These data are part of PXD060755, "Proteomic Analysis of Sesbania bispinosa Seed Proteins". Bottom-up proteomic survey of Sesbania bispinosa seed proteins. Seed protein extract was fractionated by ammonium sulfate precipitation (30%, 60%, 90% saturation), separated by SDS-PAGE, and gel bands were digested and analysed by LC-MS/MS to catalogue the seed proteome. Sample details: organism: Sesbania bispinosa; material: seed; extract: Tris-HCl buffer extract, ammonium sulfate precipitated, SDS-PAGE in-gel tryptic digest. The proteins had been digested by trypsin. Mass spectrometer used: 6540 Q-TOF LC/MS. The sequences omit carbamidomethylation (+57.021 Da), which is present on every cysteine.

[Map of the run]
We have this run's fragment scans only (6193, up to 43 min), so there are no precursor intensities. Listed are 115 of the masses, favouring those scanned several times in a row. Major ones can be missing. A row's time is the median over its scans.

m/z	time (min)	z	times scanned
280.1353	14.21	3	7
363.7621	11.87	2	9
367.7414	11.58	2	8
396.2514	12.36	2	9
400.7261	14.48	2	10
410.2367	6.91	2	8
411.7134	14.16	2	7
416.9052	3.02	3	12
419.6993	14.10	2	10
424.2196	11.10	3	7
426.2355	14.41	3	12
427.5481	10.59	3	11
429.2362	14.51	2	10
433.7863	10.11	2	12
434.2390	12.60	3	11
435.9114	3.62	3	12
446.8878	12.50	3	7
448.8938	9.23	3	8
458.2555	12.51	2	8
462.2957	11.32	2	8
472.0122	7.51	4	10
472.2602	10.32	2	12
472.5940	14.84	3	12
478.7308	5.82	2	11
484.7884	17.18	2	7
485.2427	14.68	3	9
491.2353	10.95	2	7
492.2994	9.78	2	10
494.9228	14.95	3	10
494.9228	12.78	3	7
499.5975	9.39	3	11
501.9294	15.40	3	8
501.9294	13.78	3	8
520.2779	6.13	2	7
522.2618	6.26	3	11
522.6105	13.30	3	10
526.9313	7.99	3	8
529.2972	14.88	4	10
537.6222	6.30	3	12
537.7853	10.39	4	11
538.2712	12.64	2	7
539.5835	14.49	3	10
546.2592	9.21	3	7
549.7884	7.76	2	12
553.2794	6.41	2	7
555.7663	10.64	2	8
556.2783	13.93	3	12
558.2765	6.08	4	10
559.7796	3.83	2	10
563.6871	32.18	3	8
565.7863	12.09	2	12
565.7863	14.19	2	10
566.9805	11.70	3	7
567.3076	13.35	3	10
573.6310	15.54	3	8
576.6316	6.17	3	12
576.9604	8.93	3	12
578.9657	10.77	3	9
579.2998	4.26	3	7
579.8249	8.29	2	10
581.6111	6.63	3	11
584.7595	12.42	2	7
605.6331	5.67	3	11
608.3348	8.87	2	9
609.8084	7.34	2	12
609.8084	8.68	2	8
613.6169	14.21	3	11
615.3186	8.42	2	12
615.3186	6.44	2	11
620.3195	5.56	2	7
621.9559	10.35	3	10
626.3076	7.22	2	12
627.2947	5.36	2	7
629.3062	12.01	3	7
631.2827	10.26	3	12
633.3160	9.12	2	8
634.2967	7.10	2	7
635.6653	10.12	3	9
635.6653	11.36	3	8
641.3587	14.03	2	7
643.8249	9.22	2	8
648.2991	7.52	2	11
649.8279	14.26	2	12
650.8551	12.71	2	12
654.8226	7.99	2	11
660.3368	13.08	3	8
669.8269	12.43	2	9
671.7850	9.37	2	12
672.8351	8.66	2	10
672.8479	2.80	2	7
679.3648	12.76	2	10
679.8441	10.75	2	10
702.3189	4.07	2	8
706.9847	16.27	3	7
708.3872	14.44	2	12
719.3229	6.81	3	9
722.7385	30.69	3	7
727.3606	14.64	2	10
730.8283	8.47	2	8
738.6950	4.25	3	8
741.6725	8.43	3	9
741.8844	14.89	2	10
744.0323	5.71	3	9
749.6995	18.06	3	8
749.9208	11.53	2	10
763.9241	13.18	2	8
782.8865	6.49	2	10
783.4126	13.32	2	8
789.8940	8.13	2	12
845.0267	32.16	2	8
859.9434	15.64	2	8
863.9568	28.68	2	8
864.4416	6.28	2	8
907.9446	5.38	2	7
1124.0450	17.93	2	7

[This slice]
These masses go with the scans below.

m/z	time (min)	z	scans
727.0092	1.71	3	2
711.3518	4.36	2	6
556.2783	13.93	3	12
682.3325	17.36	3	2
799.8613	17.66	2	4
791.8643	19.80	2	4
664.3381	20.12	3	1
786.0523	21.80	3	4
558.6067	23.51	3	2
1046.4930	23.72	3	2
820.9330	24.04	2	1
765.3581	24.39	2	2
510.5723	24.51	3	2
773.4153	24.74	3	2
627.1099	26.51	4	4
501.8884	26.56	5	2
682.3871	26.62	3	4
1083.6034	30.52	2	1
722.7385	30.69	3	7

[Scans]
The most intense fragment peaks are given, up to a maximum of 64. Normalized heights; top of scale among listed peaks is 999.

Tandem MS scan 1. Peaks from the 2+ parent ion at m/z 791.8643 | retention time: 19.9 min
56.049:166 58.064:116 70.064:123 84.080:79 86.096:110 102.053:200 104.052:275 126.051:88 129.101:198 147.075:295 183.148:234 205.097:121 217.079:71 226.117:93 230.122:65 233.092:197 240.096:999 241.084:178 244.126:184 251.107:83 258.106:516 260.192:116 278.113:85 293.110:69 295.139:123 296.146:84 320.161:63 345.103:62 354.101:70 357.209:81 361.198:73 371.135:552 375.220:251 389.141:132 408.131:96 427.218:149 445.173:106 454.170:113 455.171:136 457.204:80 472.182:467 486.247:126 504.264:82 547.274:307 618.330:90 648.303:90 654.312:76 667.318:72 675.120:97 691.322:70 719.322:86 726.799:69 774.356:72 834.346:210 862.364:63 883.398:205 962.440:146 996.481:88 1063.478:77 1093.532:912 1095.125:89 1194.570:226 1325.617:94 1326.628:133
Top candidate: EQMTPLSEYEDKL (very high, 99%)
Explained peaks:
- 70.064: Imm-P
- 84.080: Imm-K-NH3
- 86.096: Imm-L/I
- 102.053: a1
- 104.052: Imm-M
- 205.097: int MT-CO
- 217.079: int SE
- 233.092: int MT
- 240.096: b2-H2O
- 241.084: b2-NH3
- 244.126: int DK
- 258.106: b2
- 260.192: y2
- 293.110: int EY
- 357.209: y3-H2O
- 371.135: b3-H2O
- 375.220: y3
- 389.141: b3
- 408.131: int YED
- 427.218: int PLSE
- 472.182: b4-H2O
- 486.247: y4-H2O
- 504.264: y4
- 547.274: y9++
- 654.312: y11-H2O++
- 667.318: y5
- 719.322: int PLSEYE
- 883.398: y7
- 996.481: y8
- 1093.532: y9
- 1194.570: y10
- 1325.617: y11
- 1326.628: y11 isotope

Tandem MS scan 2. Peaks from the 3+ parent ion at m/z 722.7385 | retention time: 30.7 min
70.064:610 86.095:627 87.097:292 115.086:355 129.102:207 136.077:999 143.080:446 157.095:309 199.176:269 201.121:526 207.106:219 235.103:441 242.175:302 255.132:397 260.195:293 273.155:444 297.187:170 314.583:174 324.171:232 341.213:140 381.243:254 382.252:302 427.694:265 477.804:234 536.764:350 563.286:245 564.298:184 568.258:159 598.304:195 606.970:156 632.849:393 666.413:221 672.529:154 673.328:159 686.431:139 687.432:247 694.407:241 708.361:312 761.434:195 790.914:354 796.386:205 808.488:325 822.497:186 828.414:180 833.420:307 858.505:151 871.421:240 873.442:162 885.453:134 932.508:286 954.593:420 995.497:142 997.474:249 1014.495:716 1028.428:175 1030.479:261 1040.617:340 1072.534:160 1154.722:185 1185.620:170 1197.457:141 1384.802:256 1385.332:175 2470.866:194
Top candidate: AAYQLVHTEISPGLLEAIIK (low, 60%)
Explained peaks:
- 70.064: Imm-P
- 86.095: Imm-L/I
- 115.086: a2
- 129.102: y1-H2O
- 136.077: Imm-Y
- 143.080: b2
- 260.195: y2
- 341.213: int QLV
- 381.243: int PGLL
- 598.304: b11-H2O++
- 686.431: y6
- 858.505: y16-NH3++
- 995.497: b9-H2O
- 1040.617: y10

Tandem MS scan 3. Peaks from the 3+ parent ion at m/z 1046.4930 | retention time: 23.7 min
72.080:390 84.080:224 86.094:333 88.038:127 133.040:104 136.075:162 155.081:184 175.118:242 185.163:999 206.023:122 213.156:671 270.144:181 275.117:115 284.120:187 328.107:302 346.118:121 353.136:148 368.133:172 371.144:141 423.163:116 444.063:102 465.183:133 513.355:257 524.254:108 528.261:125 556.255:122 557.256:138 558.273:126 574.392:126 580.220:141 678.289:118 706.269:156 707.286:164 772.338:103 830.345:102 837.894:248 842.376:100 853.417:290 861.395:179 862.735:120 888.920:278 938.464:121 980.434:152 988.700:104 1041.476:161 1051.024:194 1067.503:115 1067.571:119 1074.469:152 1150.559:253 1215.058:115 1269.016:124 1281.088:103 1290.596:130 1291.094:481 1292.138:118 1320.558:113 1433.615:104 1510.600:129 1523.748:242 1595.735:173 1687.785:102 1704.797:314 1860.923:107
Top candidate: VIETDPAEYCVVAPDTEIFCEGEPIKR (low, 60%)
Explained peaks:
- 72.080: Imm-V
- 84.080: Imm-K-NH3
- 86.094: Imm-L/I
- 88.038: Imm-D
- 133.040: Imm-C(cam)
- 136.075: Imm-Y
- 175.118: y1
- 185.163: a2
- 213.156: b2
- 284.120: int DPA
- 328.107: int ETD-H2O
- 346.118: int ETD
- 423.163: int YCV
- 513.355: y4
- 556.255: int PDTEI
- 558.273: b5
- 1290.596: y22++
- 1860.923: y16

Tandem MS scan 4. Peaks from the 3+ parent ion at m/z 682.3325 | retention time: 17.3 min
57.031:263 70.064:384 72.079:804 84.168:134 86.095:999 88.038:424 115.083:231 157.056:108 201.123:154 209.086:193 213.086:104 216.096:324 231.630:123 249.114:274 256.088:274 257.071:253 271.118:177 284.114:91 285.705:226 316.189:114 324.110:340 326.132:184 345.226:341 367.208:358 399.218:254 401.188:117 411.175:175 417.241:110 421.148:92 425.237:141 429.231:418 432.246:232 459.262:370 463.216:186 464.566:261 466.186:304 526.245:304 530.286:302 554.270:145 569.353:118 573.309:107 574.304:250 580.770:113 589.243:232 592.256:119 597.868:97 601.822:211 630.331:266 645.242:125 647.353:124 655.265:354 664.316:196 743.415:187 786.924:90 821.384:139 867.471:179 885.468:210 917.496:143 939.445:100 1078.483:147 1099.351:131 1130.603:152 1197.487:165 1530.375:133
Top candidate: LEN[+0.9840]VAYQEPDAALGNGGLGR (low, 55%); or LENVAYQ[+0.9840]EPDAALGNGGLGR (very low, 25%)
These differ only in where the modification sits.
Explained peaks under the best match:
- 70.064: Imm-P
- 72.079: Imm-V
- 86.095: Imm-L/I
- 88.038: Imm-D
- 345.226: y3
- 399.218: y9-NH3++
- 459.262: y5
- 573.309: y6
- 630.331: y7
- 743.415: y8

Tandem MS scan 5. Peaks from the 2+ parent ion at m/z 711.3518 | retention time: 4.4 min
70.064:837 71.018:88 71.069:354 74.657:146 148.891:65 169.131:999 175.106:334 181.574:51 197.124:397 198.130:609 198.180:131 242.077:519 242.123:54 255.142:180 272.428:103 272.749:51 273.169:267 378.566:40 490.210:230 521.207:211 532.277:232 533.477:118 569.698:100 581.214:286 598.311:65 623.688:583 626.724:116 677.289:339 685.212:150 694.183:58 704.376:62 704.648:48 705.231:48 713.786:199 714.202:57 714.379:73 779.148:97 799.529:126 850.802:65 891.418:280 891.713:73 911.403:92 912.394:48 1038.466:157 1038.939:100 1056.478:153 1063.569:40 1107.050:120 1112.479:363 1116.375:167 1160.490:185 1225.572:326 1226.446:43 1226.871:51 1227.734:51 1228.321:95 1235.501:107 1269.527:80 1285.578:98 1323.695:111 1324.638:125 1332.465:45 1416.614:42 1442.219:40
Top candidate: PVLGGSSEYPYPR (very high, 99%)
Explained peaks:
- 70.064: Imm-P
- 169.131: a2
- 197.124: b2
- 255.142: y2-NH3
- 532.277: y4
- 598.311: b7
- 911.403: y7
- 912.394: y7 isotope
- 1112.479: y10
- 1225.572: y11
- 1324.638: y12

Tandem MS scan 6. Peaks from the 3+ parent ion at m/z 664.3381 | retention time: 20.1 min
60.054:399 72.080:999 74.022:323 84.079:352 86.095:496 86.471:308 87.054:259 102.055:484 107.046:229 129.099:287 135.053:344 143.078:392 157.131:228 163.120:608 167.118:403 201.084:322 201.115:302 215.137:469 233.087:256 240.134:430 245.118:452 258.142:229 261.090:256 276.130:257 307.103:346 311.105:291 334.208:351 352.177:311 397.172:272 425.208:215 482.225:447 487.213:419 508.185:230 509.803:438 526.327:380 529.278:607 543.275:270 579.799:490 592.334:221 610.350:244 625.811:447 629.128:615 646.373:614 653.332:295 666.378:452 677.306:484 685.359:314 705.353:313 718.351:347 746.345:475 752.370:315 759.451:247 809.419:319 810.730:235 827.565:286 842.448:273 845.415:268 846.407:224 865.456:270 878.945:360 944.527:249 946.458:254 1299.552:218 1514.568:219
Top candidate: SMLREEVTGNDIAEIVSK (high, 90%)
Explained peaks:
- 72.080: Imm-V
- 84.079: Imm-K-NH3
- 86.095: Imm-L/I
- 87.054: Imm-N
- 102.055: Imm-E
- 129.099: y1-H2O
- 215.137: y4-NH3++
- 646.373: y6
- 718.351: a6
- 746.345: b6
- 752.370: y14++
- 759.451: y7
- 845.415: b7
- 846.407: b7 isotope
- 946.458: b8

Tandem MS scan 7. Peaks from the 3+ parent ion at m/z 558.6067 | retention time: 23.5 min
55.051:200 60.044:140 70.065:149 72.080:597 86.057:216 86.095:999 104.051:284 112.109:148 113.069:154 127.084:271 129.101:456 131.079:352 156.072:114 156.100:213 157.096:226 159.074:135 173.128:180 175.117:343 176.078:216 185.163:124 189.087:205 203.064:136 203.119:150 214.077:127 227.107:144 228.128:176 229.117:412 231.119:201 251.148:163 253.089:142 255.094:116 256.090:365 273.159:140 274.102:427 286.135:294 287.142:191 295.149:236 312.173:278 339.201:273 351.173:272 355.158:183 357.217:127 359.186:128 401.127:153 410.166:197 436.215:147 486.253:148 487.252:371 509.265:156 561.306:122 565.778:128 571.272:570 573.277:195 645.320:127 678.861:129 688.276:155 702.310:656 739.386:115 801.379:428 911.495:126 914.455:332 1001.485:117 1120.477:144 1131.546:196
Top candidate: ASDLGVESIVMGMAHR as its M+1 isotope (very high, 99%)
Explained peaks:
- 60.044: Imm-S
- 72.080: Imm-V
- 86.095: Imm-L/I
- 104.051: Imm-M
- 129.101: int GV-CO
- 131.079: a2
- 157.096: int GV
- 159.074: b2
- 175.117: y1
- 203.064: int SD
- 229.117: int DL
- 256.090: b3-H2O
- 274.102: b3
- 286.135: y5++
- 295.149: y2-NH3
- 312.173: y2
- 565.778: y10++
- 571.272: y5
- 702.310: y6
- 801.379: y7
- 914.455: y8
- 1001.485: y9

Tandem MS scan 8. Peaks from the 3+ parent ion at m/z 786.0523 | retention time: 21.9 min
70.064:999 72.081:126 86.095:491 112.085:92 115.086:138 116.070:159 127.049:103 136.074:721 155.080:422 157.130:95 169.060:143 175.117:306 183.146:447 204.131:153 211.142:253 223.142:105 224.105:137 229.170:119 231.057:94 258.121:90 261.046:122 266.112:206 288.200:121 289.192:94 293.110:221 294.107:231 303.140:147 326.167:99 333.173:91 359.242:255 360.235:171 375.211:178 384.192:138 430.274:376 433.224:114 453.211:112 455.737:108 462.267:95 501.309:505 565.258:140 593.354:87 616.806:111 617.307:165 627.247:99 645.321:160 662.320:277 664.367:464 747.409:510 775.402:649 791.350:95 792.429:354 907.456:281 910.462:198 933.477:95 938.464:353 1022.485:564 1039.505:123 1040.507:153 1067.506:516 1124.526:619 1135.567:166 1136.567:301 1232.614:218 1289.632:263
Top candidate: YRVENLYEGPLDDQYAAAIR (very high, 99%)
Explained peaks:
- 70.064: Imm-P
- 72.081: Imm-V
- 86.095: Imm-L/I
- 112.085: Imm-R-NH3
- 136.074: Imm-Y
- 155.080: int GP
- 175.117: y1
- 183.146: int PL-CO
- 211.142: int PL
- 231.057: int DD
- 288.200: y2
- 293.110: int YE
- 303.140: b2-NH3
- 326.167: int PLD
- 359.242: y3
- 430.274: y4
- 501.309: y5
- 616.806: y11++
- 617.307: y11++ isotope
- 645.321: y12++
- 662.320: b5
- 664.367: y6
- 747.409: a6
- 775.402: b6
- 792.429: y7
- 907.456: y8
- 910.462: a7
- 938.464: b7
- 1022.485: y9
- 1039.505: a8
- 1040.507: a8 isotope
- 1067.506: b8
- 1124.526: b9
- 1135.567: y10
- 1232.614: y11
- 1289.632: y12

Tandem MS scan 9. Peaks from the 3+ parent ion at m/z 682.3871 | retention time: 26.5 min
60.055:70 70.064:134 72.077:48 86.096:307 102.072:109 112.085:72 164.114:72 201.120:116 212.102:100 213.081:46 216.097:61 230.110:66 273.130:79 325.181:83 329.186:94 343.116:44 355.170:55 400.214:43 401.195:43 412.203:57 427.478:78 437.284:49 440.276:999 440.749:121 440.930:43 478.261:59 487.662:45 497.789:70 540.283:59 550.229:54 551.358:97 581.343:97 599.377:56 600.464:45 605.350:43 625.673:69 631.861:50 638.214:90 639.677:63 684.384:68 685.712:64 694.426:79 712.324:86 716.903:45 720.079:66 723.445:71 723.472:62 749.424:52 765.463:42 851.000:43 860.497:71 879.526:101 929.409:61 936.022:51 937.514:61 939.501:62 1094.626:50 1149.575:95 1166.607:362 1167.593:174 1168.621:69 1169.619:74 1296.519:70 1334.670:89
Top candidate: IGATNRPDIIDPALLRPGR (high, 85%)
Explained peaks:
- 70.064: Imm-P
- 86.096: Imm-L/I
- 112.085: Imm-R-NH3
- 212.102: int GAT-H2O
- 213.081: int PD
- 216.097: int TN
- 230.110: int GAT
- 325.181: b4-H2O
- 329.186: y3
- 440.276: y8++
- 497.789: y9++
- 551.358: int PALLR
- 581.343: y5-NH3
- 625.673: y17+++
- 694.426: y6-NH3
- 716.903: y13++
- 765.463: y7-NH3
- 879.526: y8
- 936.022: b18++
- 1149.575: b11-NH3
- 1166.607: b11
- 1167.593: b11 isotope
- 1334.670: b13

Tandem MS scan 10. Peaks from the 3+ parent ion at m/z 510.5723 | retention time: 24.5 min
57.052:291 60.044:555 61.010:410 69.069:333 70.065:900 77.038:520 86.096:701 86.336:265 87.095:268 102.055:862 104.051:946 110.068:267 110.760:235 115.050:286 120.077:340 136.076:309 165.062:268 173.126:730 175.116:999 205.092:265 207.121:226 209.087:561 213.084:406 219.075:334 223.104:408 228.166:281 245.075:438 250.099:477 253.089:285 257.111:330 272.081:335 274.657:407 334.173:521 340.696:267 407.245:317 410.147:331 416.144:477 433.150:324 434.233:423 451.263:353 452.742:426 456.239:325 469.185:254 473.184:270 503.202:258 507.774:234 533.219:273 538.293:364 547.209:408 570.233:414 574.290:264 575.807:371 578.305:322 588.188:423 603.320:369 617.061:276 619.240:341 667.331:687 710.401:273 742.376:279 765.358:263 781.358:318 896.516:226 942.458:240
Top candidate: SDETVSMIESYLR (high, 90%); or SDETVAM[+15.9949]IESYLR (very low, 5%)
Another sequence also explains some of the peaks.
Explained peaks under the best match:
- 60.044: a1
- 86.096: Imm-L/I
- 102.055: Imm-E
- 104.051: Imm-M
- 136.076: Imm-Y
- 175.116: y1
- 334.173: y5++
- 433.150: b4
- 434.233: y3-NH3
- 451.263: y3
- 456.239: y7++
- 538.293: y4
- 619.240: b6
- 667.331: y5
- 765.358: p++

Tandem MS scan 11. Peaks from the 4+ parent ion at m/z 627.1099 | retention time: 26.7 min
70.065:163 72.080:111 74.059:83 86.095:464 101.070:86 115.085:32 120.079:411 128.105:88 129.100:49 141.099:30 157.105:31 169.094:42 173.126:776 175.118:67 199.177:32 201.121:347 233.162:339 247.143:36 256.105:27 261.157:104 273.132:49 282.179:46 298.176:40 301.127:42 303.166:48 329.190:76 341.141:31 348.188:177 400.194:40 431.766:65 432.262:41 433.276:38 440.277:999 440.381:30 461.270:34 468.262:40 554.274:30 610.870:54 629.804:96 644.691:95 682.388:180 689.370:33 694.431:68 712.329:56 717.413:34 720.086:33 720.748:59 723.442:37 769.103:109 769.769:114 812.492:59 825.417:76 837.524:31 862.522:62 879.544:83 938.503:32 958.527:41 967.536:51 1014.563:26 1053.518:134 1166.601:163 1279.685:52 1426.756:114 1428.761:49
Against scan 9, the neutral mass is about 460.27 Da heavier. Recurring here: scan 9's y3, y8 and y8++.
Top candidate: TVFIIGATNRPDIIDPALLRPGR (high, 90%)
Explained peaks:
- 70.065: Imm-P
- 72.080: Imm-V
- 74.059: a1
- 86.095: Imm-L/I
- 120.079: Imm-F
- 141.099: int PA-CO
- 157.105: y1-H2O
- 169.094: int PA
- 173.126: a2
- 175.118: y1
- 201.121: b2
- 233.162: int FI-CO
- 247.143: int VF
- 261.157: int FI
- 282.179: int PAL
- 329.190: y3
- 348.188: b3
- 431.766: y8-NH3++
- 432.262: y8-NH3++ isotope
- 433.276: a4
- 440.277: y8++
- 461.270: b4
- 468.262: y4-NH3
- 554.274: int PDIID
- 610.870: y11++
- 644.691: y18+++
- 682.388: y19+++
- 694.431: y6-NH3
- 720.086: y20+++
- 769.103: y21+++
- 862.522: y8-NH3
- 879.544: y8
- 1014.563: y19-NH3++

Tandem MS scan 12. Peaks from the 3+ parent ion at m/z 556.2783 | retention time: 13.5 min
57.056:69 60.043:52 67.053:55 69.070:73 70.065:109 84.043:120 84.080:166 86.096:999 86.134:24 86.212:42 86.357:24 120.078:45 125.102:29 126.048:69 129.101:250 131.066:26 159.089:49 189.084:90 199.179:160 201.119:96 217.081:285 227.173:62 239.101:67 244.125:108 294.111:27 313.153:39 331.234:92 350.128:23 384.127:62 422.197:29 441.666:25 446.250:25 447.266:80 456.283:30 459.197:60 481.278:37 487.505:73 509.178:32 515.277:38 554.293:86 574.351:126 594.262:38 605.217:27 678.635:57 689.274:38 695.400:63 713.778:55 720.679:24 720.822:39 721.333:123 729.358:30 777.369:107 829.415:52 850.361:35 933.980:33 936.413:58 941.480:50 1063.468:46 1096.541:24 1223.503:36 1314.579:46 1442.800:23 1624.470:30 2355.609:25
Top candidate: ILSEEYGWDKDLAK (high, 90%)
Explained peaks:
- 60.043: Imm-S
- 84.043: Imm-E-H2O
- 84.080: Imm-K-NH3
- 86.096: Imm-L/I
- 129.101: y1-H2O
- 159.089: Imm-W
- 199.179: a2
- 201.119: y2-NH3
- 227.173: b2
- 331.234: y3
- 350.128: int EYG
- 446.250: y4
- 459.197: int LSEE
- 509.178: int SEEY
- 554.293: b5-H2O
- 574.351: y5
- 720.822: y12++
- 777.369: y13++

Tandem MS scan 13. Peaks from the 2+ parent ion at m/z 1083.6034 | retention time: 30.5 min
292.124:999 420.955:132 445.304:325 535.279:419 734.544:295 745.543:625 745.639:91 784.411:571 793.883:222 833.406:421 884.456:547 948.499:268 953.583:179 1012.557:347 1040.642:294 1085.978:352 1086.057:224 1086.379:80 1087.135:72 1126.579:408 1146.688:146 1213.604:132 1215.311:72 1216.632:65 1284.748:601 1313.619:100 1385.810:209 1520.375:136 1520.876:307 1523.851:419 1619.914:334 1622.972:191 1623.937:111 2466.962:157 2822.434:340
Top candidate: AAYQLVHTEISPGLLEAIIK (high, 90%)
Explained peaks:
- 884.456: b8
- 953.583: y9
- 1012.557: y18++
- 1040.642: y10
- 1126.579: b10
- 1213.604: b11
- 1520.876: y14
- 1619.914: y15

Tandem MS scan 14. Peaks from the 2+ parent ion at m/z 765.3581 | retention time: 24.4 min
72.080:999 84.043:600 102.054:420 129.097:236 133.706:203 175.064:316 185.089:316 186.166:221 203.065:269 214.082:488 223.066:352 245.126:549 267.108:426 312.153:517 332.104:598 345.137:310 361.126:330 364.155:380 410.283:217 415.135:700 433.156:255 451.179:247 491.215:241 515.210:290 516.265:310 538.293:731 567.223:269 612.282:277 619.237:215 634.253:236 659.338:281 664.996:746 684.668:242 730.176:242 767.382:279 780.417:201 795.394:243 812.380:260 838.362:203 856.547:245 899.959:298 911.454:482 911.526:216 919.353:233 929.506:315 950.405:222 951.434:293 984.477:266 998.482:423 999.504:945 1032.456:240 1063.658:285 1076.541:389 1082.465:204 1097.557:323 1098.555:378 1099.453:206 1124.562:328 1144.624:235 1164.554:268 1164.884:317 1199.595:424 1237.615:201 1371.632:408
The same neutral mass as scan 10, at another charge and at about the same time. Recurring here: that scan's b4, b6 and y4.
Top candidate: SDETVSMIESYLR (very high, 99%)
Explained peaks:
- 72.080: Imm-V
- 84.043: Imm-E-H2O
- 102.054: Imm-E
- 175.064: a2
- 203.065: b2
- 332.104: b3
- 415.135: b4-H2O
- 433.156: b4
- 538.293: y4
- 619.237: b6
- 780.417: y6
- 911.454: y7
- 998.482: y8
- 1097.557: y9
- 1098.555: y9 isotope

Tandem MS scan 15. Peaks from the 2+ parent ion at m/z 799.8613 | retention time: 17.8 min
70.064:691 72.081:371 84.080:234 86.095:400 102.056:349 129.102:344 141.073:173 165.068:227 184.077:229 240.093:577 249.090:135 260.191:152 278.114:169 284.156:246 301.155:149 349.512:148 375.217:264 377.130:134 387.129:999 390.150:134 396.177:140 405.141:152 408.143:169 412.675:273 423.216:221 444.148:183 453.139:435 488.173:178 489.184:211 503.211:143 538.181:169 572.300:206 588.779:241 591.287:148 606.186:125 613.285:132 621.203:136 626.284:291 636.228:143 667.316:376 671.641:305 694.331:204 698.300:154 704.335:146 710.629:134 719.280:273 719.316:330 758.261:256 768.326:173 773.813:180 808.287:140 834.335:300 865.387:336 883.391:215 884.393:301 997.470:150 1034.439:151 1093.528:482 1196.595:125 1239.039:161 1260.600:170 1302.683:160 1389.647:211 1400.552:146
Relative to scan 1, this peptide measures about 15.99 Da heavier. Shared peaks include that scan's y2, y3, y5, y7 and y9. Moved by the same mass: that scan's b3 to 405.141.
Top candidate: EQM[+15.9949]TPLSEYEDKL (very high, 99%)
Explained peaks:
- 70.064: Imm-P
- 84.080: Imm-K-NH3
- 86.095: Imm-L/I
- 102.056: a1
- 240.093: b2-H2O
- 260.191: y2
- 375.217: y3
- 387.129: b3-H2O
- 405.141: b3
- 488.173: b4-H2O
- 588.779: y10-H2O++
- 667.316: y5
- 698.300: b6-H2O
- 719.316: int PLSEYE
- 865.387: y7-H2O
- 883.391: y7
- 1093.528: y9

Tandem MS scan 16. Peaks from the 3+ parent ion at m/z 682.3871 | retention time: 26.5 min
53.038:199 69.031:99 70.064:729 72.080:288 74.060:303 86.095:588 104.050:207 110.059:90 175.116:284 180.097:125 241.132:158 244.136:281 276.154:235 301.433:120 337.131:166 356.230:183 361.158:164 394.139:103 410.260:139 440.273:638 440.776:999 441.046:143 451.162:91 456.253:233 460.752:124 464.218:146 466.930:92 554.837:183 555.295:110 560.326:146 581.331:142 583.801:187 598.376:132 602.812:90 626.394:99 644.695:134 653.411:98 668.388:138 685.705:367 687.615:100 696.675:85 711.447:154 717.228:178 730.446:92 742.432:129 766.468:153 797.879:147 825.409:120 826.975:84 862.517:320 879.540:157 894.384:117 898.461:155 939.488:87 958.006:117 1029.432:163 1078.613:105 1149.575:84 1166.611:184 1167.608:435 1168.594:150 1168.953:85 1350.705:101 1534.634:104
Same precursor as scan 9 and at about the same time. The peaks in common include that scan's b11, y8 and y8++.
Top candidate: IGATNRPDIIDPALLRPGR (high, 85%)
Explained peaks:
- 70.064: Imm-P
- 74.060: Imm-T
- 86.095: Imm-L/I
- 175.116: y1
- 356.230: y6++
- 440.273: y8++
- 460.752: b9-H2O++
- 581.331: y5-NH3
- 583.801: b11++
- 598.376: y5
- 644.695: y18+++
- 668.388: y12++
- 711.447: y6
- 825.409: b8
- 862.517: y8-NH3
- 879.540: y8
- 958.006: y18-NH3++
- 1149.575: b11-NH3
- 1166.611: b11

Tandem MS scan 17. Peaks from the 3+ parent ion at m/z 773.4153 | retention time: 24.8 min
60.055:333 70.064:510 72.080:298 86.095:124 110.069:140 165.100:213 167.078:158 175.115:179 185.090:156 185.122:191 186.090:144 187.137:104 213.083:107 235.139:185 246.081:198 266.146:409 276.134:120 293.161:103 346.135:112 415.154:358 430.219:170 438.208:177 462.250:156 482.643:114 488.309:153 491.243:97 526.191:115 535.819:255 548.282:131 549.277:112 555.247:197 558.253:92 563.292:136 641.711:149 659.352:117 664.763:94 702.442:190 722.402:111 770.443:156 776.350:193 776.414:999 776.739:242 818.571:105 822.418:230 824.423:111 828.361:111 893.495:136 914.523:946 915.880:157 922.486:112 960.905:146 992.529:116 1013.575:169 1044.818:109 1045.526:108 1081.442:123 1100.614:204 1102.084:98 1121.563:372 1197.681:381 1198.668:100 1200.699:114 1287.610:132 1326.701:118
Top candidate: RFQQVYVAEPSVPDTISILR (very high, 99%)
Explained peaks:
- 70.064: Imm-P
- 72.080: Imm-V
- 86.095: Imm-L/I
- 175.115: y1
- 488.309: y4
- 659.352: b5
- 702.442: y6
- 822.418: b6
- 914.523: y8
- 992.529: b8
- 1013.575: y9
- 1100.614: y10
- 1121.563: b9
- 1197.681: y11
- 1198.668: y11 isotope
- 1287.610: b11-H2O
- 1326.701: y12

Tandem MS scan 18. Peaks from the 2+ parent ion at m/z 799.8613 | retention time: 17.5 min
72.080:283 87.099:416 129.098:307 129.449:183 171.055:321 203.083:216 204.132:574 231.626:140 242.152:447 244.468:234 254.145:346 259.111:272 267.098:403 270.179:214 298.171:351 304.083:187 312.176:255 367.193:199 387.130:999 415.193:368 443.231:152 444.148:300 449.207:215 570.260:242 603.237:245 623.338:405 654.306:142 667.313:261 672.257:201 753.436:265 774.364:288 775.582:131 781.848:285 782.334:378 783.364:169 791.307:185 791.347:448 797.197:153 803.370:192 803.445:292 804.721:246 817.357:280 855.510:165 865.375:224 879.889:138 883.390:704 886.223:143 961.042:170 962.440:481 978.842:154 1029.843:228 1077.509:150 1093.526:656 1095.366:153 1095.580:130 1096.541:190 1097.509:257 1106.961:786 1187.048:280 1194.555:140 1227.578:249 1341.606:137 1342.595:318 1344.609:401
Same precursor as scan 15 and at about the same time. The peaks in common include that scan's y5, y7 and y9.
Top candidate: EQM[+15.9949]TPLSEYEDKL (very high, 99%)
Explained peaks:
- 298.171: int PLS
- 387.130: b3-H2O
- 603.237: b5
- 667.313: y5
- 791.347: p-NH3++
- 865.375: y7-H2O
- 883.390: y7
- 1093.526: y9
- 1194.555: y10
- 1341.606: y11

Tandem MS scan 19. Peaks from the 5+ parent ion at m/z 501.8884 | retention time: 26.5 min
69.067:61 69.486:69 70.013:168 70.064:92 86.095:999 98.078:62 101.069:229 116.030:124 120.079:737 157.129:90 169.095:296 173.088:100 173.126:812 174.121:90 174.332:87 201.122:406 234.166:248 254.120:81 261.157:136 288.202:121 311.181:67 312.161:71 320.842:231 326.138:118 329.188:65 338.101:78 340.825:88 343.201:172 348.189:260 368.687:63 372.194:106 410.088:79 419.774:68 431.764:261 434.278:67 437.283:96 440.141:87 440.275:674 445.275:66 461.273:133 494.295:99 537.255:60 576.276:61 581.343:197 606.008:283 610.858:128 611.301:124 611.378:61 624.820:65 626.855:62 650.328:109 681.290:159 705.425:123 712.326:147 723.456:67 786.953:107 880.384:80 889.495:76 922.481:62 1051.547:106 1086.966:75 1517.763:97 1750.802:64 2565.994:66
Same neutral mass as scan 11, in a different charge state and at about the same time. Recurring here: that scan's b2, b3, b4, y3, y8++ and y11++.
Top candidate: TVFIIGATNRPDIIDPALLRPGR (high, 90%)
Explained peaks:
- 70.064: Imm-P
- 86.095: Imm-L/I
- 120.079: Imm-F
- 169.095: int PA
- 173.088: int AT
- 173.126: a2
- 201.122: b2
- 261.157: int FI
- 311.181: y3-H2O
- 312.161: y3-NH3
- 329.188: y3
- 348.189: b3
- 372.194: int TNR
- 431.764: y8-NH3++
- 440.275: y8++
- 461.273: b4
- 581.343: y5-NH3
- 610.858: y11++

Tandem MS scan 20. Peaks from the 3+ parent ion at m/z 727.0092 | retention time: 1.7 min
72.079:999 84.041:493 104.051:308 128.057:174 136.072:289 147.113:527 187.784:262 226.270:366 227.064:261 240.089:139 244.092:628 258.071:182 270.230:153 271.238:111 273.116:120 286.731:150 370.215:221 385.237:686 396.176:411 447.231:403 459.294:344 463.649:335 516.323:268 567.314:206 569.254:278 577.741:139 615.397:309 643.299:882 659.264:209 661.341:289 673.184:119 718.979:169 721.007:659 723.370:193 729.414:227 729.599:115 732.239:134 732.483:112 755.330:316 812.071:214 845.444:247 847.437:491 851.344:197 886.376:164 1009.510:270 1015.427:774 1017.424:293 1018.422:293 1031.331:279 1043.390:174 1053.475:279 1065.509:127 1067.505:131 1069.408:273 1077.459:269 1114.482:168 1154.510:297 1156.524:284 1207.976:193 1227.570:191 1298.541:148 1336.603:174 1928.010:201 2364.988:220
Top candidate: EDEERLNEVGYDDVGGVRK (high, 95%)
Explained peaks:
- 72.079: Imm-V
- 84.041: Imm-E-H2O
- 147.113: y1
- 227.064: b2-H2O
- 370.215: int GGVR
- 459.294: y4
- 516.323: y5
- 577.741: b10-NH3++
- 615.397: y6
- 659.264: b5
- 721.007: p-H2O+++
- 755.330: b6-NH3
- 845.444: y8
- 886.376: b7
- 1015.427: b8
- 1065.509: y10
- 1114.482: b9
- 1154.510: b10-NH3

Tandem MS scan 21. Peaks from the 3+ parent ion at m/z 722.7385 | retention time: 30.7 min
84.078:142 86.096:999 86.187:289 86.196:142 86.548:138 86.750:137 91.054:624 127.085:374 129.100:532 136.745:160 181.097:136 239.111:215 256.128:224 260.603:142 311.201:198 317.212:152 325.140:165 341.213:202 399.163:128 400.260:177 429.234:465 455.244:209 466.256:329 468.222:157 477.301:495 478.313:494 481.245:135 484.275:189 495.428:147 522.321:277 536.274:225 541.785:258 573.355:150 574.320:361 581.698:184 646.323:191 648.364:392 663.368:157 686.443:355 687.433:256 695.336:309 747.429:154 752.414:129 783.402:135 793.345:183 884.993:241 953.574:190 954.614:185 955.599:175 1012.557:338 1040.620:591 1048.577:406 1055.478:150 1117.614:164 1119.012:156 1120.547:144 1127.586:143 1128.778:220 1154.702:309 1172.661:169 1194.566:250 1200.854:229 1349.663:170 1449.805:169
The same neutral mass as scan 13, at another charge and at about the same time. The peaks in common include scan 13's y9, y10 and y18++.
Top candidate: AAYQLVHTEISPGLLEAIIK (high, 90%)
Explained peaks:
- 84.078: Imm-K-NH3
- 86.096: Imm-L/I
- 129.100: y1-H2O
- 341.213: int QLV
- 400.260: y7++
- 477.301: y9++
- 573.355: y5
- 646.323: b6
- 686.443: y6
- 752.414: y14-NH3++
- 783.402: b7
- 953.574: y9
- 1012.557: y18++
- 1040.620: y10
- 1349.663: b13-H2O

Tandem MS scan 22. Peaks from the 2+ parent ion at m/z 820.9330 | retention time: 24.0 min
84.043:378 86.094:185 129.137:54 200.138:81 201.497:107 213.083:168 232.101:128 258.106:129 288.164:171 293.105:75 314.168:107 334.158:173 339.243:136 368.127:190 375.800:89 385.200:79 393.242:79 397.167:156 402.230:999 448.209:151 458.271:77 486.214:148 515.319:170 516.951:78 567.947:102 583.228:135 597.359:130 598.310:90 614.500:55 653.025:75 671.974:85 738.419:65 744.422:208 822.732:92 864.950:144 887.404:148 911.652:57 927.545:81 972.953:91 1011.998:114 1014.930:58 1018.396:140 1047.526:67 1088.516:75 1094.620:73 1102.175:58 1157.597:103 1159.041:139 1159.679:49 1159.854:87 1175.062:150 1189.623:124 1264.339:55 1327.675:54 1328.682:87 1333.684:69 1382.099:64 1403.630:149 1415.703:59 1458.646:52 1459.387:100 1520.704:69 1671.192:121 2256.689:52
Top candidate: LAEGLDDLALDIPSAK (high, 90%)
Explained peaks:
- 84.043: Imm-E-H2O
- 86.094: Imm-L/I
- 200.138: y2-H2O
- 258.106: int AEG
- 314.168: b3
- 385.200: y4-NH3
- 402.230: y4
- 515.319: y5
- 927.545: y9
- 1157.597: y11

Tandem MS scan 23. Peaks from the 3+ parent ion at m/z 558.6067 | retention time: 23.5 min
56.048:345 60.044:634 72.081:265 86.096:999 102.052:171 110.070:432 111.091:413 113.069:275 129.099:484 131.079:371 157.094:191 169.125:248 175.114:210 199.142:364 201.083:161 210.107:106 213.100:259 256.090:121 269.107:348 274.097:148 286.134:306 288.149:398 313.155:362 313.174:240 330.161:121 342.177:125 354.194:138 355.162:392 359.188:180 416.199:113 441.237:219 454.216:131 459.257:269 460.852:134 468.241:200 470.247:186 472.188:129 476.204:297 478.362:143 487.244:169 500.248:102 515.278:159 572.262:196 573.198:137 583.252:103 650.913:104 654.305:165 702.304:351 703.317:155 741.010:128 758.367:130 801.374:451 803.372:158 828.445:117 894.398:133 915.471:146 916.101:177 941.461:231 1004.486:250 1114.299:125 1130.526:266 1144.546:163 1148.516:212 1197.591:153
Top candidate: ASDLGVESIVMGMAHR as its M+1 isotope (high, 90%)
Explained peaks:
- 60.044: Imm-S
- 72.081: Imm-V
- 86.096: Imm-L/I
- 102.052: Imm-E
- 110.070: Imm-H
- 131.079: a2
- 175.114: y1
- 256.090: b3-H2O
- 274.097: b3
- 286.134: y5++
- 330.161: int ESI
- 654.305: b7-H2O
- 702.304: y6
- 703.317: y6 isotope
- 801.374: y7
- 1130.526: y10

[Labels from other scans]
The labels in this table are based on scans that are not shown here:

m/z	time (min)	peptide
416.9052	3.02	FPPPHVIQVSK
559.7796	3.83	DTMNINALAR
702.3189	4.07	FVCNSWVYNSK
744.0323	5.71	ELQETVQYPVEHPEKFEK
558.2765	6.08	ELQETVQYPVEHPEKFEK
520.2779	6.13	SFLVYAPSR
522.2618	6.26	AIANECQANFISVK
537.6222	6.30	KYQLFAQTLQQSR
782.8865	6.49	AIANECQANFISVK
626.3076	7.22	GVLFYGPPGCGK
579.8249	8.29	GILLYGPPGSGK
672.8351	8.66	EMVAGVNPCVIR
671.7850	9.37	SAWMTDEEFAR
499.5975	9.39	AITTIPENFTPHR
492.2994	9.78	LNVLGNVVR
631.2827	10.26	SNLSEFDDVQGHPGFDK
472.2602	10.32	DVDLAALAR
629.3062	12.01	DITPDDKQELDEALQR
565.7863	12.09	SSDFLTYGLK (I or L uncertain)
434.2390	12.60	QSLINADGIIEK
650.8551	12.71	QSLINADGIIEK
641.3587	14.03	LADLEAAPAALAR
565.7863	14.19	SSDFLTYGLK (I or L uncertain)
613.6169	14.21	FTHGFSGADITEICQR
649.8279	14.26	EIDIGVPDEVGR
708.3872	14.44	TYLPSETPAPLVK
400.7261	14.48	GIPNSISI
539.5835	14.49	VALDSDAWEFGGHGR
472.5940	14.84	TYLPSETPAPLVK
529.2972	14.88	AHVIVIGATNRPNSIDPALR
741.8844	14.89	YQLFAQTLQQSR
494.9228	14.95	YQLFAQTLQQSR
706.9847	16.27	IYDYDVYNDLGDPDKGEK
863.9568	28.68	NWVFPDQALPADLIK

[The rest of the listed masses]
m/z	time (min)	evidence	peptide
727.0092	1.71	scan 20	EDEERLNEVGYDDVGGVRK
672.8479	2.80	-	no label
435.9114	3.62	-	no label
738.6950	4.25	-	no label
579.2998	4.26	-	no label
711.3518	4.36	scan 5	PVLGGSSEYPYPR
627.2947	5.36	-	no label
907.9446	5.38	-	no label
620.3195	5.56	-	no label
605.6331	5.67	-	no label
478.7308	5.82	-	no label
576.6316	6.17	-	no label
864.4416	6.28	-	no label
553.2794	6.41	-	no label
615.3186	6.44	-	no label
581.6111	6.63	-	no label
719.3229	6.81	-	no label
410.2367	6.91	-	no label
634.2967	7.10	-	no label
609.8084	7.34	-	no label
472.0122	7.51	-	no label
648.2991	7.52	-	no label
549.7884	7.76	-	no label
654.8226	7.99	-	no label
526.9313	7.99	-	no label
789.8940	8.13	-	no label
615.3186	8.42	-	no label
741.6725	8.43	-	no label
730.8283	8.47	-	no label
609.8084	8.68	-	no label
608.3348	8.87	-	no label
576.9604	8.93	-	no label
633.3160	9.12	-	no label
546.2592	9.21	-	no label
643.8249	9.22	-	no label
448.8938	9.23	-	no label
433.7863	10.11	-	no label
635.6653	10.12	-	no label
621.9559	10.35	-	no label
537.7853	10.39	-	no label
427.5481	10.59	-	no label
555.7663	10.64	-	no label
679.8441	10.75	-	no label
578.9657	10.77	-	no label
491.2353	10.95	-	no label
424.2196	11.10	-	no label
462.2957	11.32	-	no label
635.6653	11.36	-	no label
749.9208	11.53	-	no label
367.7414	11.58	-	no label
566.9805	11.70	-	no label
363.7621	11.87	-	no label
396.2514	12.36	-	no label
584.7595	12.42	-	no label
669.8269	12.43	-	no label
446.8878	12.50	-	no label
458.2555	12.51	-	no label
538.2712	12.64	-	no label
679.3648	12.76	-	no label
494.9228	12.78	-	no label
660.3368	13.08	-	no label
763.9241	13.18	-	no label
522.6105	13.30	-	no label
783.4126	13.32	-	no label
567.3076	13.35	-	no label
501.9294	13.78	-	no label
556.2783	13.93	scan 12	ILSEEYGWDKDLAK
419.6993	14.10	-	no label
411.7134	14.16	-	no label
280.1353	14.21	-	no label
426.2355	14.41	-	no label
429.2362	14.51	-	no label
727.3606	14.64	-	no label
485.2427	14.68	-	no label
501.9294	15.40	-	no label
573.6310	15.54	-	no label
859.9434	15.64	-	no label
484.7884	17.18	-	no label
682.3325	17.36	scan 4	LEN[+0.9840]VAYQEPDAALGNGGLGR (uncertain)
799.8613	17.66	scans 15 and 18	EQM[+15.9949]TPLSEYEDKL
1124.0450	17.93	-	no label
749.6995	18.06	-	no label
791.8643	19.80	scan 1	EQMTPLSEYEDKL
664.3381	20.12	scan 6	SMLREEVTGNDIAEIVSK
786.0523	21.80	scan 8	YRVENLYEGPLDDQYAAAIR
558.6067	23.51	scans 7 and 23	ASDLGVESIVMGMAHR as its M+1 isotope
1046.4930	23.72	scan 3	VIETDPAEYCVVAPDTEIFCEGEPIKR (uncertain)
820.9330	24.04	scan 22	LAEGLDDLALDIPSAK
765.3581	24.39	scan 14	SDETVSMIESYLR
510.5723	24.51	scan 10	SDETVSMIESYLR
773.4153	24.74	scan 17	RFQQVYVAEPSVPDTISILR
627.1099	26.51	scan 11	TVFIIGATNRPDIIDPALLRPGR
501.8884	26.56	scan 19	TVFIIGATNRPDIIDPALLRPGR
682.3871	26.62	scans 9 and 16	IGATNRPDIIDPALLRPGR
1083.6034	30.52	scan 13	AAYQLVHTEISPGLLEAIIK
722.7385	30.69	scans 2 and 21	AAYQLVHTEISPGLLEAIIK
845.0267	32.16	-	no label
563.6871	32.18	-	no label